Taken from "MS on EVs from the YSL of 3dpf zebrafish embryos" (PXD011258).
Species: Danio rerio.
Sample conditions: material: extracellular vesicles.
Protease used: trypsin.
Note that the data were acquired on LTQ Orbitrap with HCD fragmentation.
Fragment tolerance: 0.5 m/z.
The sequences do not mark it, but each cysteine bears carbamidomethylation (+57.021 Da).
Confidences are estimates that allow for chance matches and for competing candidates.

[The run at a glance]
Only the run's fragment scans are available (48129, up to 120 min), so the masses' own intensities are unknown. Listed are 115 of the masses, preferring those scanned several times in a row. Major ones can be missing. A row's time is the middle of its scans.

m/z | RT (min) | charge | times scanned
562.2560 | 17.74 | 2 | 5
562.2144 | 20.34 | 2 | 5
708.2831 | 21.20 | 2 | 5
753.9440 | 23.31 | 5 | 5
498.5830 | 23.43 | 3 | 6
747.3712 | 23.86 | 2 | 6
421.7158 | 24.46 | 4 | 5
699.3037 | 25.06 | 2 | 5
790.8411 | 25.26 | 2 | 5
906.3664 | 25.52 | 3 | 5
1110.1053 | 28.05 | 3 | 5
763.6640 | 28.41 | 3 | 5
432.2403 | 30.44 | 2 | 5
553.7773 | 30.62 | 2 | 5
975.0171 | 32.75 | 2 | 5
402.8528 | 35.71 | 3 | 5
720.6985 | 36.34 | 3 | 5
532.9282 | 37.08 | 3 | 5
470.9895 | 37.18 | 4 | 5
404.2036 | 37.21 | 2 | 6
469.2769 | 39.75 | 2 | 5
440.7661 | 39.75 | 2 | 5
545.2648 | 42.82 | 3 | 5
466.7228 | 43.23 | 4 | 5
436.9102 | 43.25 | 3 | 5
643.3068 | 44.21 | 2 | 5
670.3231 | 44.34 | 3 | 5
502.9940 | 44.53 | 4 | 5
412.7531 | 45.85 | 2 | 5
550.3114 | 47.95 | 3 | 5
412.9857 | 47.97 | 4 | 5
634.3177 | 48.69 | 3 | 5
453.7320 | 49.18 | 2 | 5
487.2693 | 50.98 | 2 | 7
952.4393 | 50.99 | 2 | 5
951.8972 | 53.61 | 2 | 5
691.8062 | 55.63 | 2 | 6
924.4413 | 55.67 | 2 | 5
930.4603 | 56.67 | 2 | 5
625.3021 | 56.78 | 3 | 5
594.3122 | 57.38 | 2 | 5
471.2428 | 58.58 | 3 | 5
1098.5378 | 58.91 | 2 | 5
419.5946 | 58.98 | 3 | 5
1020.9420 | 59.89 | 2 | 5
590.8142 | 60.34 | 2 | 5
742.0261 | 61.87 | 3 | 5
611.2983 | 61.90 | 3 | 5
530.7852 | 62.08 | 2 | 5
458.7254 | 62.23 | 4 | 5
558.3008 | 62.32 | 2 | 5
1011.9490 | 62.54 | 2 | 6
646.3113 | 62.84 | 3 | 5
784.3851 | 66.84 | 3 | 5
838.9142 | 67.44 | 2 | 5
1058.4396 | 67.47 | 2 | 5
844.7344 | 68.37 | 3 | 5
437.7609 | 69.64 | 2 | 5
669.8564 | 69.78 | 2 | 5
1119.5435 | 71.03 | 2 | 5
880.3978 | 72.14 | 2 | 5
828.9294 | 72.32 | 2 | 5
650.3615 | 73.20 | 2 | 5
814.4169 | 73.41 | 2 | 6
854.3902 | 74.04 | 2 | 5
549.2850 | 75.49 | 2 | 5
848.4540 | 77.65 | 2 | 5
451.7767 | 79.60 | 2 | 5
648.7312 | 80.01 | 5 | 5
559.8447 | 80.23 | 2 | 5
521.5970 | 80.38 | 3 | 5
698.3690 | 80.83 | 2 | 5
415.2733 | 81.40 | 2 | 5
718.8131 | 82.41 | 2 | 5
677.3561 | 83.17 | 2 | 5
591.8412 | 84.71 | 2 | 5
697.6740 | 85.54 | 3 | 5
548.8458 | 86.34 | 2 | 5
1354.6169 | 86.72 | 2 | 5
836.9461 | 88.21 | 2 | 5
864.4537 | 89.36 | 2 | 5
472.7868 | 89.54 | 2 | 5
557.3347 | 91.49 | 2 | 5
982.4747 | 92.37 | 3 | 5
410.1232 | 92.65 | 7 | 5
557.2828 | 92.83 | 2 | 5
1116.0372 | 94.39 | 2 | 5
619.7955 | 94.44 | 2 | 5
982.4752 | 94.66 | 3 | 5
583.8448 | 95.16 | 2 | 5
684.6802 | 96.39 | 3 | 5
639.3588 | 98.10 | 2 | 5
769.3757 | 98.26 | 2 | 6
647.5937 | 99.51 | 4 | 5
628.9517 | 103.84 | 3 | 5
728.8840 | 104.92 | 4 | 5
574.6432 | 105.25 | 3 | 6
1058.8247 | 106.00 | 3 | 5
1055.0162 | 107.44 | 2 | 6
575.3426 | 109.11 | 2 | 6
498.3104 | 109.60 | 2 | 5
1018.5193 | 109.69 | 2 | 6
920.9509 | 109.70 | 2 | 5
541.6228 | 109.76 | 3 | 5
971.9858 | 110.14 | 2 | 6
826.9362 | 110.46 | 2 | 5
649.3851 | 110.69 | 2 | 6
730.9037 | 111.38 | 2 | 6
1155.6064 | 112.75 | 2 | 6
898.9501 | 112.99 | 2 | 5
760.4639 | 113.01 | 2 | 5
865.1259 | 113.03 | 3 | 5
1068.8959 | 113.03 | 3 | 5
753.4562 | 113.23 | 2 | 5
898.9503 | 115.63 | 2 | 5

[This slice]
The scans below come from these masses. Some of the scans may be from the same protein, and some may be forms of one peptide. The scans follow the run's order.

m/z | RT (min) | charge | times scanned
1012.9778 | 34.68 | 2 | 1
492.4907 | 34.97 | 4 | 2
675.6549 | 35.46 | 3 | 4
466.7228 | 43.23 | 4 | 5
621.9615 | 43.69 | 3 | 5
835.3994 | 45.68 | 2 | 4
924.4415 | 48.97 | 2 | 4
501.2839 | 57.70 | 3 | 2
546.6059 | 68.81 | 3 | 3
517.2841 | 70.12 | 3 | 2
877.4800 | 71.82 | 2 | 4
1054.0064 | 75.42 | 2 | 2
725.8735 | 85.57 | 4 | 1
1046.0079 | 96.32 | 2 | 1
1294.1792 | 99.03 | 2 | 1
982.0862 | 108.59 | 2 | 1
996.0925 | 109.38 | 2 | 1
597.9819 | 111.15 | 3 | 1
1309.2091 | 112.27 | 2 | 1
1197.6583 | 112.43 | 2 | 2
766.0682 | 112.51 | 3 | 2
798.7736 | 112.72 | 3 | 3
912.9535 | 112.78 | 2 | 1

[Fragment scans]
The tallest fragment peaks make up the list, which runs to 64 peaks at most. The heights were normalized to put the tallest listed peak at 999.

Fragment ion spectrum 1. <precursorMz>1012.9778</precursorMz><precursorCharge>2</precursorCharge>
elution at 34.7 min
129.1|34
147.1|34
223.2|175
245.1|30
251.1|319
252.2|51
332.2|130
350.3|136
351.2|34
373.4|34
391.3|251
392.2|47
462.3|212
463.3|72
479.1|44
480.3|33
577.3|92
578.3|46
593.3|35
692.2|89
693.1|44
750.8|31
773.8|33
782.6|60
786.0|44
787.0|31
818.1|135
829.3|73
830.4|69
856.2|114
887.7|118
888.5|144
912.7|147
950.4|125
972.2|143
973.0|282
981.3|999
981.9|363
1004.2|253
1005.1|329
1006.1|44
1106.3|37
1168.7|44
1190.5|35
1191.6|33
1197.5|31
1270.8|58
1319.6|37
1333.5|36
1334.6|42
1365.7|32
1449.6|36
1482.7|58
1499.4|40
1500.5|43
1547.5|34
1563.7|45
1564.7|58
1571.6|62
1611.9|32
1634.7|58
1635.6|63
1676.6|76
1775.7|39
Peak annotations: 147.1 is y1; 391.3 is y3; 462.3 is y4; 577.3 is y5; 692.2 is y6; 829.3 is y7; 1190.5 is y10; 887.7 is y15++; 251.1 is b2; 350.3 is b3; 479.1 is b4; 593.3 is b5; 950.4 is b8; 1333.5 is b11; 1563.7 is b13; 1634.7 is b14; 129.1 is y1-H2O; 332.2 is b3-H2O; 223.2 is a2; 818.1 is b14++ or b7-NH3; 1004.2 is precursor-H2O++; 351.2 is b3 M+1; 392.2 is y3 M+1; 463.3 is y4 M+1; 578.3 is y5 M+1; 693.1 is y6 M+1; 1191.6 is y10 M+1; 1635.6 is b14 M+1
ID: HLVENNKDM(+15.99)VHDDAPFK
Match confidence: 0.99

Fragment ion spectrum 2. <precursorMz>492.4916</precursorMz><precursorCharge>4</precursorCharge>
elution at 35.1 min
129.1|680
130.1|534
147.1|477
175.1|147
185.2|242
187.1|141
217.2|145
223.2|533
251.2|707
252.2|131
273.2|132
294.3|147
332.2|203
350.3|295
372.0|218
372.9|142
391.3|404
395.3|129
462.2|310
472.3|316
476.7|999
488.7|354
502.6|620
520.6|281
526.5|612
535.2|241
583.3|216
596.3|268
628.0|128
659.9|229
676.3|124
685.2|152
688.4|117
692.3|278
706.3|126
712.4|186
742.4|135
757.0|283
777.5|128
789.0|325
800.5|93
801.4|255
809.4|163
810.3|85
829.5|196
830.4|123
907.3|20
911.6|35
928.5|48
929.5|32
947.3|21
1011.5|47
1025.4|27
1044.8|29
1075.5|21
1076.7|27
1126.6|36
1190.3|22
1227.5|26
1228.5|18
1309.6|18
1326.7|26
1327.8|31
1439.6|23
Peak annotations: 147.1 is y1; 294.3 is y2; 391.3 is y3; 462.2 is y4; 692.3 is y6; 829.5 is y7; 928.5 is y8; 1075.5 is y9; 1190.3 is y10; 659.9 is y11++; 809.4 is y14++; 251.2 is b2; 350.3 is b3; 535.2 is b5; 777.5 is b7; 502.6 is b13+++; 789.0 is b14++; 526.5 is b14+++; 129.1 is y1-H2O; 800.5 is y14-H2O++; 332.2 is b3-H2O; 223.2 is a2; 830.4 is y7 M+1; 929.5 is y8 M+1
ID: HLVANNKDM(+15.99)VHDDAPFK
Match confidence: 0.95

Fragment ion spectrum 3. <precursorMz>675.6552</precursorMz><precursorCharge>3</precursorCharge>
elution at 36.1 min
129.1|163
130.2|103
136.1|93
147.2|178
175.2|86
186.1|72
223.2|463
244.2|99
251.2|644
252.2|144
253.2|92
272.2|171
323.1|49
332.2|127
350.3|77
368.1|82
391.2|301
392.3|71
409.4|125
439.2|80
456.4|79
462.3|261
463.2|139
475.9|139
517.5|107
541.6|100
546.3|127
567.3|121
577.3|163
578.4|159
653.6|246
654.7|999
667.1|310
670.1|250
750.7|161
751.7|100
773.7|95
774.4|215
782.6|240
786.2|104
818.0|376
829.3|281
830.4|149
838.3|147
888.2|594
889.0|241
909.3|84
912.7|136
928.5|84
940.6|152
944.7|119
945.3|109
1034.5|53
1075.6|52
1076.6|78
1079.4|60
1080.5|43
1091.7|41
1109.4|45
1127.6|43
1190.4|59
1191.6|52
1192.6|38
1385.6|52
The same neutral mass as scan 1, in a different charge state. Recurring here: scan 1's b3, y1, y3, y4, y5, y7, y10 and y15++.
Peak annotations: 147.2 is y1; 391.2 is y3; 462.3 is y4; 577.3 is y5; 829.3 is y7; 928.5 is y8; 1075.6 is y9; 1190.4 is y10; 838.3 is y14++; 888.2 is y15++; 944.7 is y16++; 251.2 is b2; 350.3 is b3; 475.9 is b8++; 667.1 is b11++; 782.6 is b13++; 818.0 is b14++; 129.1 is y1-H2O; 332.2 is b3-H2O; 1079.4 is b9-H2O; 223.2 is a2; 392.3 is y3 M+1; 830.4 is y7 M+1; 1191.6 is y10 M+1
ID: HLVENNKDM(+15.99)VHDDAPFK
Match confidence: 0.99

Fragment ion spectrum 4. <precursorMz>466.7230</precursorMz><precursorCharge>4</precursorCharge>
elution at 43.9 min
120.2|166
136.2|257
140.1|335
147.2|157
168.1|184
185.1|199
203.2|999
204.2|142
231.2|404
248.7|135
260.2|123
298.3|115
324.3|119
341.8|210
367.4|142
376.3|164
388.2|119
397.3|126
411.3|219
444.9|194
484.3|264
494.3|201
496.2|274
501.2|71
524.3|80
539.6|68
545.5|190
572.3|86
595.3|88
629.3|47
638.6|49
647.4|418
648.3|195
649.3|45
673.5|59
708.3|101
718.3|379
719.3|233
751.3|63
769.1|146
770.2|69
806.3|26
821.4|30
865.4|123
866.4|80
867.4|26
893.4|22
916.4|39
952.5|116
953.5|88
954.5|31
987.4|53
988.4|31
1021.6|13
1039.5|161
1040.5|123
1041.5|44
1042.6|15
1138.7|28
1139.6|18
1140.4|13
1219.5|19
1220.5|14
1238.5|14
Peak annotations: 147.2 is y1; 260.2 is y2; 397.3 is y3; 484.3 is y4; 647.4 is y5; 324.3 is y5++; 718.3 is y6; 865.4 is y7; 952.5 is y8; 1039.5 is y9; 1138.7 is y10; 638.6 is y11++; 769.1 is y13++; 545.5 is y14+++; 231.2 is b2; 572.3 is b5-NH3; 708.3 is b6-H2O; 203.2 is a2; 120.2 is Imm-F; 648.3 is y5 M+1; 866.4 is y7 M+1; 953.5 is y8 M+1; 1040.5 is y9 M+1; 1139.6 is y10 M+1
ID: TEPNM(+15.99)HVSSFAYSHIK
Match confidence: 0.99

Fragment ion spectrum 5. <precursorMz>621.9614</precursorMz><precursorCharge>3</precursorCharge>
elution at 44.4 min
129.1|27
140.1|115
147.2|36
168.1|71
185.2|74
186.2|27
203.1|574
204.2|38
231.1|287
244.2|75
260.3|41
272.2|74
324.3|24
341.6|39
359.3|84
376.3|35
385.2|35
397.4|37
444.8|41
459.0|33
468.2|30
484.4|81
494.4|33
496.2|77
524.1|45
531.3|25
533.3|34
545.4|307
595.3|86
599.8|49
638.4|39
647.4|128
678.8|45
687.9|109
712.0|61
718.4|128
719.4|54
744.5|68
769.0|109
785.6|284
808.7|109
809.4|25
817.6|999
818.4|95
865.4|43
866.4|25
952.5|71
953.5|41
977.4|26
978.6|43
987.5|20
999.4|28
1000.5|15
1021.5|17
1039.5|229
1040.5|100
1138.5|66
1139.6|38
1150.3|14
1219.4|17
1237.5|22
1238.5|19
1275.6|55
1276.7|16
Same neutral mass as scan 4, at another charge and at about the same time. The peaks in common include that scan's y6, y7, y8, y9, y10, y11++, y13++ and y14+++.
Peak annotations: 147.2 is y1; 260.3 is y2; 397.4 is y3; 484.4 is y4; 647.4 is y5; 324.3 is y5++; 718.4 is y6; 865.4 is y7; 952.5 is y8; 1039.5 is y9; 1138.5 is y10; 1275.6 is y11; 638.4 is y11++; 712.0 is y12++; 769.0 is y13++; 817.6 is y14++; 545.4 is y14+++; 231.1 is b2; 999.4 is b9; 129.1 is y1-H2O; 808.7 is y14-H2O++; 203.1 is a2; 719.4 is y6 M+1; 866.4 is y7 M+1; 953.5 is y8 M+1; 1000.5 is b9 M+1; 1040.5 is y9 M+1; 1139.6 is y10 M+1; 1276.7 is y11 M+1
ID: TEPNM(+15.99)HVSSFAYSHIK
Match confidence: 0.99

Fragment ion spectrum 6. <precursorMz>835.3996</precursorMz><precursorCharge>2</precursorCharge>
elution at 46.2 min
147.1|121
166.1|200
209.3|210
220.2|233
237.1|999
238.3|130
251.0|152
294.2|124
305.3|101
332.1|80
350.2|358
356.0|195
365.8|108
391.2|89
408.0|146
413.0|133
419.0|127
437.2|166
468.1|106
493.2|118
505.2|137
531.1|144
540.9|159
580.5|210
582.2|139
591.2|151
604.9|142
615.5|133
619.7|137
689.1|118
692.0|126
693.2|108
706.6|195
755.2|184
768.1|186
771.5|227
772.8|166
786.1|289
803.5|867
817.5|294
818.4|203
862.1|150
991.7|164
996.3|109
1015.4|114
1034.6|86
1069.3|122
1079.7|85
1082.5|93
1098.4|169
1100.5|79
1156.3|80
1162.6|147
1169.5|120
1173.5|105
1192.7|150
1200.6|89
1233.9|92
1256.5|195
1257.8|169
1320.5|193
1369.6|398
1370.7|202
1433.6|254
Peak annotations: 147.1 is y1; 294.2 is y2; 1015.4 is y8; 1162.6 is y9; 1320.5 is y11; 1433.6 is y12; 786.1 is y13++; 237.1 is b2; 350.2 is b3; 437.2 is b4; 1100.5 is b10; 332.1 is b3-H2O; 1082.5 is b10-H2O
ID: VHLSAM(+15.99)TENTYLM(+15.99)K
Match confidence: 0.99

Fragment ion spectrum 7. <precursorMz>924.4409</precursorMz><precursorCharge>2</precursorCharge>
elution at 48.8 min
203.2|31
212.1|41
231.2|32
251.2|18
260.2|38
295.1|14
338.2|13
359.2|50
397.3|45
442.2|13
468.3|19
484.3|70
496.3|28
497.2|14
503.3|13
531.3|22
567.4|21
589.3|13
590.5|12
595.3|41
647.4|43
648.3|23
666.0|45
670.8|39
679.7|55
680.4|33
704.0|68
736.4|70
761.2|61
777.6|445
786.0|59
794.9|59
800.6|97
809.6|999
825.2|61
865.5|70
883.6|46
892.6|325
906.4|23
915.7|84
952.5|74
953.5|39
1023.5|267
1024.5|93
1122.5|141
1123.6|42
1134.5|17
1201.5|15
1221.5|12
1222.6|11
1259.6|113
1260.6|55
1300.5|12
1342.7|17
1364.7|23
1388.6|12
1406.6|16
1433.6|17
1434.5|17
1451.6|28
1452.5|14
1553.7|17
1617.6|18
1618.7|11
Peak annotations: 260.2 is y2; 397.3 is y3; 484.3 is y4; 647.4 is y5; 865.5 is y7; 952.5 is y8; 1023.5 is y9; 1122.5 is y10; 1259.6 is y11; 704.0 is y12++; 761.2 is y13++; 809.6 is y14++; 231.2 is b2; 825.2 is b7; 1201.5 is b11; 1364.7 is b12; 1451.6 is b13; 794.9 is b14++; 800.6 is y14-H2O++; 203.2 is a2; 915.7 is precursor-H2O++; 648.3 is y5 M+1; 953.5 is y8 M+1; 1024.5 is y9 M+1; 1123.6 is y10 M+1; 1260.6 is y11 M+1; 1452.5 is b13 M+1
ID: TEPNM(+15.99)HVASFAYSHIK
Match confidence: 0.99

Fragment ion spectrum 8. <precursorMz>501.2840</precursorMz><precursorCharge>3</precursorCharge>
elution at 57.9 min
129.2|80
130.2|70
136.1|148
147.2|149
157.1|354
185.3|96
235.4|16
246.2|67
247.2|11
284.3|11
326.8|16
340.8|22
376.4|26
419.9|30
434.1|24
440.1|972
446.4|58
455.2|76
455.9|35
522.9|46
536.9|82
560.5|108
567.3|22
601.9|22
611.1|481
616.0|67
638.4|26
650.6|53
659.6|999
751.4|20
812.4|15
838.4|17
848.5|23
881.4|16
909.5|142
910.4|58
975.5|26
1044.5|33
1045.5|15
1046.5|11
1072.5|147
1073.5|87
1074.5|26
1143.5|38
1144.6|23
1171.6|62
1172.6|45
Peak annotations: 147.2 is y1; 246.2 is y2; 567.3 is y5; 638.4 is y6; 848.5 is y8; 560.5 is y10++; 611.1 is y11++; 659.6 is y12++; 440.1 is y12+++; 185.3 is b2; 129.2 is y1-H2O; 601.9 is y11-H2O++; 650.6 is y12-H2O++; 157.1 is a2; 136.1 is Imm-Y
ID: ALPTDRPLASAYVK
Match confidence: 0.99

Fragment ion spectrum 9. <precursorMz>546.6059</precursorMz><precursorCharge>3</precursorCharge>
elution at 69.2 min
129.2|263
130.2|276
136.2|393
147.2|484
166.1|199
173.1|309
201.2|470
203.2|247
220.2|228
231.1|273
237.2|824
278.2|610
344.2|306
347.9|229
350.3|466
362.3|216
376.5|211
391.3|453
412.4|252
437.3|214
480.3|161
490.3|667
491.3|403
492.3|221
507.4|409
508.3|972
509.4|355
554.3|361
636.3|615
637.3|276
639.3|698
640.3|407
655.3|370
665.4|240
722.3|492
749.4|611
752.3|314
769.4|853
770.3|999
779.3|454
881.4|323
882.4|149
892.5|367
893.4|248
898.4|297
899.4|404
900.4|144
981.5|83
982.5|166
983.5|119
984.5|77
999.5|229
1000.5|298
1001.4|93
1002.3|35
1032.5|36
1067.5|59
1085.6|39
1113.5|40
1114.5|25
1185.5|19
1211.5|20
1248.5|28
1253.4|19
Against scan 6, this peptide measures about 31.99 Da lighter. Recurring here: that scan's b2, b3, b4 and y1. Moved by the same mass, divided by the ion's charge: scan 6's y13++ to 770.3.
Peak annotations: 147.2 is y1; 278.2 is y2; 391.3 is y3; 554.3 is y4; 655.3 is y5; 769.4 is y6; 898.4 is y7; 999.5 is y8; 770.3 is y13++; 237.2 is b2; 350.3 is b3; 437.3 is b4; 508.3 is b5; 639.3 is b6; 129.2 is y1-H2O; 981.5 is y8-H2O; 982.5 is y8-NH3; 1113.5 is y9-NH3; 490.3 is b5-H2O; 1067.5 is b10-NH3; 480.3 is a5; 136.2 is Imm-Y; 509.4 is b5 M+1; 1114.5 is y9-NH3 M+1
ID: VHLSAMTENTYLMK
Match confidence: 0.99

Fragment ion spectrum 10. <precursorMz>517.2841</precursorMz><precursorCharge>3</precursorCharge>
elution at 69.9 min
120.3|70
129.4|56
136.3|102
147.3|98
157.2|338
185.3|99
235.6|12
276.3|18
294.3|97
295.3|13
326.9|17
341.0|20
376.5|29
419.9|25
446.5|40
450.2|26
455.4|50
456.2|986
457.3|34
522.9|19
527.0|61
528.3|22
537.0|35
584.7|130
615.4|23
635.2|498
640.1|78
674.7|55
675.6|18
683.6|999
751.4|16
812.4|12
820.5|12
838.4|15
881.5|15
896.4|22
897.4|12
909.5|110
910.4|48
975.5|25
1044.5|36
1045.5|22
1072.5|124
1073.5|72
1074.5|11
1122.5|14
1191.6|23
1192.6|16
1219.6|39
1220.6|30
Peak annotations: 147.3 is y1; 294.3 is y2; 528.3 is y4; 615.4 is y5; 896.4 is y8; 527.0 is y9++; 584.7 is y10++; 635.2 is y11++; 683.6 is y12++; 456.2 is y12+++; 185.3 is b2; 751.4 is b7; 376.5 is b7++; 129.4 is y1-H2O; 674.7 is y12-H2O++; 157.2 is a2; 120.3 is Imm-F; 136.3 is Imm-Y; 897.4 is y8 M+1
ID: ALPTDRPLASAYFK
Match confidence: 0.99

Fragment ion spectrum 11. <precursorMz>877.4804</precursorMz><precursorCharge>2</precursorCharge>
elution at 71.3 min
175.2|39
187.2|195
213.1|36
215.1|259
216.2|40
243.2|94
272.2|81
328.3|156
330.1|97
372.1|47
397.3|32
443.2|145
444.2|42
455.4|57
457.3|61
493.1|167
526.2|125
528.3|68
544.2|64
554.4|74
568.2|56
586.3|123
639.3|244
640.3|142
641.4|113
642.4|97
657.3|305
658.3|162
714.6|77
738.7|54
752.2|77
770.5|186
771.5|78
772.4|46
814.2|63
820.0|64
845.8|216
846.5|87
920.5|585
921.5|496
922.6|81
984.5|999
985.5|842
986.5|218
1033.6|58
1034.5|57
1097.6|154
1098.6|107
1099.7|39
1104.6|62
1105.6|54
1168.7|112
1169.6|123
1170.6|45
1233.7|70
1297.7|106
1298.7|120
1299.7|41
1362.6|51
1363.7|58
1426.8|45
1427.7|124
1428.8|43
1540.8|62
Peak annotations: 175.2 is y1; 272.2 is y2; 554.4 is y5; 641.4 is y6; 984.5 is y9; 493.1 is y9++; 1097.6 is y10; 1168.7 is y11; 1297.7 is y12; 1426.8 is y13; 215.1 is b2; 328.3 is b3; 457.3 is b4; 586.3 is b5; 657.3 is b6; 568.2 is b5-H2O; 639.3 is b6-H2O; 187.2 is a2; 770.5 is b7 or y14++; 658.3 is b6 M+1; 1098.6 is y10 M+1
ID: TIIEEAIPM(+15.99)VSGPKPR
Match confidence: 0.99

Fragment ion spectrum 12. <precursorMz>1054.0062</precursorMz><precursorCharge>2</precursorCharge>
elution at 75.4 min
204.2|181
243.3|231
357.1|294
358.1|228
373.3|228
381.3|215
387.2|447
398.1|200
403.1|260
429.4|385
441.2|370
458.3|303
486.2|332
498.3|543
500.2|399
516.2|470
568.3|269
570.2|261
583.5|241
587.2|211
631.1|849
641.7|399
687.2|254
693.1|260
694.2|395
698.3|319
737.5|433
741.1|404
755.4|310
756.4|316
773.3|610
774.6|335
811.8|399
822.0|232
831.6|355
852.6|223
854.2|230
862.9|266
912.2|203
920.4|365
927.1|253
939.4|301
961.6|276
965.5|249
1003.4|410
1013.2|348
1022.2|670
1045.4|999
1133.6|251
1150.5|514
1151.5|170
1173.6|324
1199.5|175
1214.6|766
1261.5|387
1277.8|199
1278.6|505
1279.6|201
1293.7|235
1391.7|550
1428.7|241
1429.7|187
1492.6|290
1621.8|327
Peak annotations: 631.1 is y5; 831.6 is y7; 1003.4 is y9; 1150.5 is y10; 1278.6 is y11; 1391.7 is y12; 1492.6 is y13; 1621.8 is y14; 811.8 is y14++; 373.3 is b4; 486.2 is b5; 1133.6 is y10-NH3; 698.3 is b7-H2O; 587.2 is a6; 1045.4 is precursor-H2O++; 1151.5 is y10 M+1; 1279.6 is y11 M+1
ID: VSADLETIQM(+15.99)TASLAM(+15.99)HEK
Match confidence: 0.98

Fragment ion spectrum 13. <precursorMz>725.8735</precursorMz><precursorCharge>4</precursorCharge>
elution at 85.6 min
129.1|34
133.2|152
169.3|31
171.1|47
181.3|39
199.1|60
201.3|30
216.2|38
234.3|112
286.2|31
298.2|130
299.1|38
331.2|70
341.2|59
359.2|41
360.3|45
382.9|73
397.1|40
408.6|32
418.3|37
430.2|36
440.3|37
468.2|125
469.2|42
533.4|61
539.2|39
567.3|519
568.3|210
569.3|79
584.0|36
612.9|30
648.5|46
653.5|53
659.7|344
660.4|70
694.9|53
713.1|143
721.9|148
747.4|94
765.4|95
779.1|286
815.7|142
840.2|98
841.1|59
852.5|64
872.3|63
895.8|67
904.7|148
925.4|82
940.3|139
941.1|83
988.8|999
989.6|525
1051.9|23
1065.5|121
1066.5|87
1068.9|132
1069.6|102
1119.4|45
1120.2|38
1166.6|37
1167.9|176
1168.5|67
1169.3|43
Peak annotations: 234.3 is y2; 418.3 is y4; 648.5 is y6; 360.3 is y7++; 840.2 is y15++; 904.7 is y16++; 940.3 is y17++; 988.8 is y18++; 659.7 is y18+++; 1068.9 is y19++; 713.1 is y19+++; 1167.9 is y21++; 779.1 is y21+++; 298.2 is b2; 397.1 is b3; 199.1 is b3++; 468.2 is b4; 567.3 is b5; 765.4 is b7; 925.4 is b8; 129.1 is y1-H2O; 216.2 is y2-H2O; 1069.6 is y10-NH3; 747.4 is b7-H2O; 1065.5 is a10; 469.2 is b4 M+1; 568.3 is b5 M+1
ID: HCVAVPTCPAELLRPIHETATEAISK
Match confidence: 0.99

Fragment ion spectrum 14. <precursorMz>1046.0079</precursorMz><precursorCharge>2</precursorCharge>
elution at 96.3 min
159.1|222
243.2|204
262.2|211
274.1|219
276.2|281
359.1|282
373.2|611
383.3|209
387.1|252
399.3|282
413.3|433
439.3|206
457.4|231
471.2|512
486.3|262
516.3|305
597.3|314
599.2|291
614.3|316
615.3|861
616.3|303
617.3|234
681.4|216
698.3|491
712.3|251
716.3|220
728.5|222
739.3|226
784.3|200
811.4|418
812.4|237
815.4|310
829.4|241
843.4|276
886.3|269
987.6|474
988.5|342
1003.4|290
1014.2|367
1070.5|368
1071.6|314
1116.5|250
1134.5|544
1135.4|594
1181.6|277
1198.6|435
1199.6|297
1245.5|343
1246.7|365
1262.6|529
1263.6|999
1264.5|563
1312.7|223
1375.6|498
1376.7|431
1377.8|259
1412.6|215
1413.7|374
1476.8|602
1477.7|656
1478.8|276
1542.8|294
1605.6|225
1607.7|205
Against scan 12, the neutral mass is about 16.00 Da lighter. The peaks in common include scan 12's b4 and b5. Shifted by that mass: scan 12's y7 to 815.4, y9 to 987.6, y10 to 1134.5, y11 to 1262.6, y12 to 1375.6.
Peak annotations: 276.2 is y2; 413.3 is y3; 728.5 is y6; 815.4 is y7; 987.6 is y9; 1134.5 is y10; 1262.6 is y11; 1375.6 is y12; 1476.8 is y13; 739.3 is y13++; 373.2 is b4; 486.3 is b5; 716.3 is b7; 829.4 is b8; 1116.5 is y10-H2O; 597.3 is b6-H2O; 698.3 is b7-H2O; 811.4 is b8-H2O; 159.1 is a2; 615.3 is y5 or b6; 812.4 is b8-H2O M+1; 988.5 is y9 M+1; 1376.7 is y12 M+1; 1477.7 is y13 M+1
ID: VSADLETIQM(+15.99)TASLAMHEK
Match confidence: 0.90
Alternative assignments: VSADLETIQMTASLAM(+15.99)HEK 0.05

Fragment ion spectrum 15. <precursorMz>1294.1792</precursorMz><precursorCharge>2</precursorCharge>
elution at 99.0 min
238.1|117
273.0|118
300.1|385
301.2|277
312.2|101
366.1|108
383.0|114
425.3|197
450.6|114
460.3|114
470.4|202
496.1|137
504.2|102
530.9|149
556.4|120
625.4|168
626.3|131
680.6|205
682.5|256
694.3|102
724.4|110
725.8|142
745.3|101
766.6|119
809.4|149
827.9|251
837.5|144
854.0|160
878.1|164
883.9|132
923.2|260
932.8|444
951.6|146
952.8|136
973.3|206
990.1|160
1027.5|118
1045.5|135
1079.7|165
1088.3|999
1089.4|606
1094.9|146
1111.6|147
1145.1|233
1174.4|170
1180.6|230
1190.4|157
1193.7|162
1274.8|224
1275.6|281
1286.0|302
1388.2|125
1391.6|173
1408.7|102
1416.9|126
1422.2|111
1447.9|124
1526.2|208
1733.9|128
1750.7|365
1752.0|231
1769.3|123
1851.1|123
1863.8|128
Peak annotations: 682.5 is y6; 1274.8 is y12; 1750.7 is y16; 1863.8 is y17; 932.8 is y17++; 990.1 is y18++; 1088.3 is y20++; 300.1 is b3; 724.4 is b7; 837.5 is b8; 1027.5 is y9-H2O; 1733.9 is y16-NH3; 809.4 is a8; 1045.5 is y9 or b10-H2O; 1286.0 is precursor-NH3++
ID: VEALPVDLPEHIASASFETHAVVR
Match confidence: 0.90

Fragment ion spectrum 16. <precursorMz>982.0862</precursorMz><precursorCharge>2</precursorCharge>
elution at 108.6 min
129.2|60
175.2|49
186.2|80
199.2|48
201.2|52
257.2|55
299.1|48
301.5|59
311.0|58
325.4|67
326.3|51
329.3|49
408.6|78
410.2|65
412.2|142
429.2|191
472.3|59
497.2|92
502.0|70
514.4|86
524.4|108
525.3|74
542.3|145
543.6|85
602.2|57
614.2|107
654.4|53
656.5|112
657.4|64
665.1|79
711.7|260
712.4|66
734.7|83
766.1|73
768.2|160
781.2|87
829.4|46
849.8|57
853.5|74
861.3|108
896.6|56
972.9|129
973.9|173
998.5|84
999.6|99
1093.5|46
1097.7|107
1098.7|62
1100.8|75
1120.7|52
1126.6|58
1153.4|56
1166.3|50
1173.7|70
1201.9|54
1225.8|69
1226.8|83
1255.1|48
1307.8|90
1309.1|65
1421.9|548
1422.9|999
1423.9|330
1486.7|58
Peak annotations: 175.2 is y1; 472.3 is y4; 656.5 is y6; 998.5 is y9; 1097.7 is y10; 1225.8 is y11; 1421.9 is y13; 711.7 is y13++; 768.2 is y14++; 429.2 is b5; 542.3 is b6; 1307.8 is b13; 853.5 is y8-NH3; 412.2 is b5-NH3; 524.4 is b6-H2O; 514.4 is a6; 972.9 is precursor-H2O++; 973.9 is precursor-NH3++; 1098.7 is y10 M+1
ID: TAANALPVKVQVDAILALR
Match confidence: 0.99

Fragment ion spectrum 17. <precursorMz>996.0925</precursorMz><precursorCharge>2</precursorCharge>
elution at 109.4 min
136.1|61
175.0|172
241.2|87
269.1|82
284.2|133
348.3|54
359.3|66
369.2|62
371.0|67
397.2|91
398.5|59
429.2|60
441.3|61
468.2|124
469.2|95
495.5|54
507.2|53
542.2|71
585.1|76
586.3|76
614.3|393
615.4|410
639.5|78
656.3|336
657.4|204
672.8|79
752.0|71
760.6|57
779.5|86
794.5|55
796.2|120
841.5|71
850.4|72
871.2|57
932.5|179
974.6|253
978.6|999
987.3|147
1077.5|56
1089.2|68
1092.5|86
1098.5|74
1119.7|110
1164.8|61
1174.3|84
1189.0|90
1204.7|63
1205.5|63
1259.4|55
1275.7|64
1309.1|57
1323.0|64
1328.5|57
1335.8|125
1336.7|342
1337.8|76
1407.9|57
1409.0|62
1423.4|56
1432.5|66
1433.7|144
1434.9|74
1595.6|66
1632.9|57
Peak annotations: 175.0 is y1; 359.3 is y3; 656.3 is y6; 429.2 is b5; 542.2 is b6; 1335.8 is b13; 1632.9 is b16; 987.3 is precursor-H2O++
ID: TAANALPVRVQVDAILALR
Match confidence: 0.90

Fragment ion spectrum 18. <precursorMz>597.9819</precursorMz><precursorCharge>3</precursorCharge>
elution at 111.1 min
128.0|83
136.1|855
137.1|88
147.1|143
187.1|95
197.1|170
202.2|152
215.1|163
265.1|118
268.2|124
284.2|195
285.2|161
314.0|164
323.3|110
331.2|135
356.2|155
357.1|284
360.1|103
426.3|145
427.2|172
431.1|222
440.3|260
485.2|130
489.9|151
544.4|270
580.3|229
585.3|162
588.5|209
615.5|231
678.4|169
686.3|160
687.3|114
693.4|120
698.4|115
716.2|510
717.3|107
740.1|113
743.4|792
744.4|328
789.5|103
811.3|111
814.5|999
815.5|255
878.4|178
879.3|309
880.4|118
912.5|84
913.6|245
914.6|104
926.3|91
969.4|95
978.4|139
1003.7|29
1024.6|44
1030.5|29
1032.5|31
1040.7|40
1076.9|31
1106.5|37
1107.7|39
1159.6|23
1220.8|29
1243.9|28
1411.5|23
Peak annotations: 147.1 is y1; 331.2 is y3; 544.4 is y5; 615.5 is y6; 686.3 is y7; 743.4 is y8; 814.5 is y9; 913.6 is y10; 789.5 is y16++; 215.1 is b2; 323.3 is b6++; 716.2 is b7; 879.3 is b8; 978.4 is b9; 489.9 is b9++; 1106.5 is b11; 197.1 is b2-H2O; 268.2 is b3-H2O; 698.4 is b7-H2O; 1159.6 is b12-H2O; 580.3 is b12-H2O++; 187.1 is a2; 136.1 is Imm-Y; 717.3 is b7 M+1; 744.4 is y8 M+1; 815.5 is y9 M+1; 880.4 is b8 M+1; 914.6 is y10 M+1
ID: ITAPDM(+15.99)AYVAGAANVAIK
Match confidence: 0.99

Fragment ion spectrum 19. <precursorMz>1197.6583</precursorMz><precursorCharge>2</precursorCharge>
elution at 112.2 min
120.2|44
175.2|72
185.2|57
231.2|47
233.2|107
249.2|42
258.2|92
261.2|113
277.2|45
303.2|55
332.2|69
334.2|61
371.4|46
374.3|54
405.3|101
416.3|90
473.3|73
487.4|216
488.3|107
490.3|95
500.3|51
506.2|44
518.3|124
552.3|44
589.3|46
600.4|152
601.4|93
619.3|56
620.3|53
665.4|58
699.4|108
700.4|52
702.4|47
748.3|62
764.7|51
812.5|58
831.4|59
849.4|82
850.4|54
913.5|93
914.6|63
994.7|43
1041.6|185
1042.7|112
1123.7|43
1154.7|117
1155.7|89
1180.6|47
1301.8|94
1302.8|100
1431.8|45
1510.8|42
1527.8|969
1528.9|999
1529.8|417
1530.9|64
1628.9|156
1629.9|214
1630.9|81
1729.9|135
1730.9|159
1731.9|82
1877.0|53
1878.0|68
Peak annotations: 175.2 is y1; 303.2 is y2; 416.3 is y3; 487.4 is y4; 600.4 is y5; 699.4 is y6; 812.5 is y7; 913.5 is y8; 1041.6 is y9; 1154.7 is y10; 1301.8 is y11; 1527.8 is y13; 764.7 is y13++; 1628.9 is y14; 1729.9 is y15; 1877.0 is y16; 261.2 is b2; 332.2 is b3; 518.3 is b5; 665.4 is b6; 1510.8 is y13-NH3; 994.7 is y17-H2O++; 500.3 is b5-H2O; 748.3 is b7-H2O; 849.4 is b8-H2O; 233.2 is a2; 490.3 is a5; 700.4 is y6 M+1; 914.6 is y8 M+1; 1042.7 is y9 M+1; 1155.7 is y10 M+1; 1528.9 is y13 M+1; 1730.9 is y15 M+1; 1878.0 is y16 M+1
ID: FLAGEFTTPEFIQTLVIALQR
Match confidence: 0.99

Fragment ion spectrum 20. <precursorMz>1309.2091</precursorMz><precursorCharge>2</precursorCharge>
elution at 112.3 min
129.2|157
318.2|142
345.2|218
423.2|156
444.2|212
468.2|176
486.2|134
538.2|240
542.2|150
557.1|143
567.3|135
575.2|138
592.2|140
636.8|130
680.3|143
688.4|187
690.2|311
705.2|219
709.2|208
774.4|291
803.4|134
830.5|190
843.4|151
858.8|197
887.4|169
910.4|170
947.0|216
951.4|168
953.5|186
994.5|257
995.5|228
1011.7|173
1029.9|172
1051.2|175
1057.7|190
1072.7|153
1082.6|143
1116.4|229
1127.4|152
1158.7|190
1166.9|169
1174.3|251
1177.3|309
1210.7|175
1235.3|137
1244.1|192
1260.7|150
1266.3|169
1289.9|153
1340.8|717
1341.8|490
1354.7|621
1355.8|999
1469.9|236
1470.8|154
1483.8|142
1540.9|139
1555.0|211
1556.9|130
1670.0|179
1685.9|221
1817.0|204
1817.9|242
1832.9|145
Peak annotations: 774.4 is y8; 887.4 is y9; 1354.7 is y14; 1483.8 is y15; 1555.0 is y16; 1158.7 is y22++; 575.2 is b5; 444.2 is b4-H2O; 557.1 is b5-H2O
ID: MVACIVLFEAEPSVALISSLAGALR
Match confidence: 0.90

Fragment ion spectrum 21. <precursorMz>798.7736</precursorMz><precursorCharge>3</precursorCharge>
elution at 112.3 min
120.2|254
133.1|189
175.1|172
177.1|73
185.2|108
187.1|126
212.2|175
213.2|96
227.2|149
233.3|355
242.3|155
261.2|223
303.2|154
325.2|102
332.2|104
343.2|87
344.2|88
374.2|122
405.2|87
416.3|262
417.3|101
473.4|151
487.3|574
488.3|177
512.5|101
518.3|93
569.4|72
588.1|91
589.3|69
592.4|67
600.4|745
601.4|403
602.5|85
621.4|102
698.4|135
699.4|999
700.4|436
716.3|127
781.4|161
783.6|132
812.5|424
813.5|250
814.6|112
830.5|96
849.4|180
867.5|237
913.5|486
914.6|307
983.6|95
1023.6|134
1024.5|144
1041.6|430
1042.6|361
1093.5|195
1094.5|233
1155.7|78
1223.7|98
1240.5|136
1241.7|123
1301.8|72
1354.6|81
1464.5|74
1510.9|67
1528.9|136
Same neutral mass as scan 19, at another charge and at about the same time. The peaks in common include that scan's y3, y4, y5, y6, y7, y8, y9 and y11.
Peak annotations: 175.1 is y1; 303.2 is y2; 416.3 is y3; 487.3 is y4; 600.4 is y5; 699.4 is y6; 812.5 is y7; 913.5 is y8; 1041.6 is y9; 1301.8 is y11; 716.3 is y12++; 261.2 is b2; 332.2 is b3; 518.3 is b5; 867.5 is b8; 1093.5 is b10; 1240.5 is b11; 1024.5 is y9-NH3; 1510.9 is y13-NH3; 849.4 is b8-H2O; 233.3 is a2; 417.3 is y3 M+1; 488.3 is y4 M+1; 700.4 is y6 M+1; 813.5 is y7 M+1; 914.6 is y8 M+1; 1042.6 is y9 M+1; 1241.7 is b11 M+1
ID: FLAGEFTTPEFIQTLVIALQR
Match confidence: 0.99

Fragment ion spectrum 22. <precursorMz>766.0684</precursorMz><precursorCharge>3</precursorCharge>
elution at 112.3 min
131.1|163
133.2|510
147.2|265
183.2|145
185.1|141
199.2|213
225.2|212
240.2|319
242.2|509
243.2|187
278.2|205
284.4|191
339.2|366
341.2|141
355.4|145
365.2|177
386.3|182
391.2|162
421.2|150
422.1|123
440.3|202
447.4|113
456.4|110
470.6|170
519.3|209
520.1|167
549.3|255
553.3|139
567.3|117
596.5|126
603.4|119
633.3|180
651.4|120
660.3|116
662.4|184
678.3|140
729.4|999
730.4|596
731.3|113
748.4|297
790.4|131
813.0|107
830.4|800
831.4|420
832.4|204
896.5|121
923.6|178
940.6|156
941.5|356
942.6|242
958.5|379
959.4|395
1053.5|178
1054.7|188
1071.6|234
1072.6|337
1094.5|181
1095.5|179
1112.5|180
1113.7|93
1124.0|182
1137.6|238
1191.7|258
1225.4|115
Peak annotations: 147.2 is y1; 278.2 is y2; 391.2 is y3; 519.3 is y4; 729.4 is y6; 365.2 is y6++; 830.4 is y7; 958.5 is y8; 1071.6 is y9; 386.3 is b4; 549.3 is b5; 678.3 is b6; 896.5 is b8; 1112.5 is b10; 1225.4 is b11; 941.5 is y8-NH3; 240.2 is b3-H2O; 660.3 is b6-H2O; 1094.5 is b10-H2O; 730.4 is y6 M+1; 831.4 is y7 M+1; 942.6 is y8-NH3 M+1; 1113.7 is b10 M+1
ID: GSLQYEFASEILQTPIQLMK
Match confidence: 0.50
Alternative assignments: GSLQYEFASEILQTPLQLMK 0.50

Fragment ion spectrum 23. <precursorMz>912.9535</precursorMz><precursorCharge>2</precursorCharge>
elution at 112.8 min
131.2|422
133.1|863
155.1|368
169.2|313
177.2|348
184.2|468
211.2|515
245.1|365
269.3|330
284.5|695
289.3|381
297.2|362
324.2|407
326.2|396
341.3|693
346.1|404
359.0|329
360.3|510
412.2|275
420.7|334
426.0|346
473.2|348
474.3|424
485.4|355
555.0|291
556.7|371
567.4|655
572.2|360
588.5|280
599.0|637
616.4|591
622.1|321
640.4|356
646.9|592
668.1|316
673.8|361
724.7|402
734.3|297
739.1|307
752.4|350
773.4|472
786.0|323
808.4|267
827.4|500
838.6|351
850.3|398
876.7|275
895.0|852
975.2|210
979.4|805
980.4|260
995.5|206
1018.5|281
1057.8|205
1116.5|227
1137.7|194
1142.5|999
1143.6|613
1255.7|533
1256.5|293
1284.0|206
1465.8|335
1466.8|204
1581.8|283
Peak annotations: 616.4 is y5; 850.3 is y7; 426.0 is y7++; 979.4 is y8; 1142.5 is y9; 1255.7 is y10; 1465.8 is y12; 245.1 is b2; 360.3 is b3; 980.4 is y8 M+1; 1143.6 is y9 M+1; 1256.5 is y10 M+1; 1466.8 is y12 M+1
ID: LMDPLLYEYAGTWPR
Match confidence: 0.99

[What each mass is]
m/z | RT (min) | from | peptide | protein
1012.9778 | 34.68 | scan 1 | HLVENNKDM(+15.99)VHDDAPFK | a variant or close relative of vtg1
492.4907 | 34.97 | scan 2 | HLVANNKDM(+15.99)VHDDAPFK | a variant or close relative of vtg1
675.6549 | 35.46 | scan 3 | HLVENNKDM(+15.99)VHDDAPFK | a variant or close relative of vtg1
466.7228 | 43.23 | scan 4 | TEPNM(+15.99)HVSSFAYSHIK | a variant or close relative of vtg1
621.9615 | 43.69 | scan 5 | TEPNM(+15.99)HVSSFAYSHIK | a variant or close relative of vtg1
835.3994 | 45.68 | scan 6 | VHLSAM(+15.99)TENTYLM(+15.99)K | a variant or close relative of vtg1
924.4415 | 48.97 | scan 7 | TEPNM(+15.99)HVASFAYSHIK | a variant or close relative of vtg1
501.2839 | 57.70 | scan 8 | ALPTDRPLASAYVK | a variant or close relative of vtg1
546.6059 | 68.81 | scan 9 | VHLSAMTENTYLMK | a variant or close relative of vtg1
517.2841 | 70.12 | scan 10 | ALPTDRPLASAYFK | a variant or close relative of vtg1
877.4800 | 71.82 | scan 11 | TIIEEAIPM(+15.99)VSGPKPR | a variant or close relative of vtg1
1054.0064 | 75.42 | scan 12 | VSADLETIQM(+15.99)TASLAM(+15.99)HEK | a variant or close relative of vtg1
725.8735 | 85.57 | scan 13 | HCVAVPTCPAELLRPIHETATEAISK | a variant or close relative of vtg1
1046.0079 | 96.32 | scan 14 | VSADLETIQM(+15.99)TASLAMHEK (site uncertain) | a variant or close relative of vtg1
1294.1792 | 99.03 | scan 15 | VEALPVDLPEHIASASFETHAVVR | a variant or close relative of vtg1
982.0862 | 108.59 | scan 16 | TAANALPVKVQVDAILALR | a variant or close relative of vtg1
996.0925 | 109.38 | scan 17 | TAANALPVRVQVDAILALR | a variant or close relative of vtg1
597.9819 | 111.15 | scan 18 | ITAPDM(+15.99)AYVAGAANVAIK | a variant or close relative of vtg1
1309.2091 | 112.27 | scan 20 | MVACIVLFEAEPSVALISSLAGALR | a variant or close relative of vtg1
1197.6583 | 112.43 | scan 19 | FLAGEFTTPEFIQTLVIALQR | a variant or close relative of vtg1
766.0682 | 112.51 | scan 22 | GSLQYEFASEILQTPIQLMK (I or L uncertain) | a variant or close relative of vtg1
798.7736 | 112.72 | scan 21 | FLAGEFTTPEFIQTLVIALQR | a variant or close relative of vtg1
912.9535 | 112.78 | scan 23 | LMDPLLYEYAGTWPR | a variant or close relative of vtg1

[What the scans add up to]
- Scans 1, 2, 3, 4, 5, 6, 7, 8, 9, 10, 11, 12, 13, 14, 15, 16, 17, 18, 19, 20, 21, 22 and 23: 18 peptides of Vitellogenin 1 (vtg1, Q1LWN2) or of its close relatives.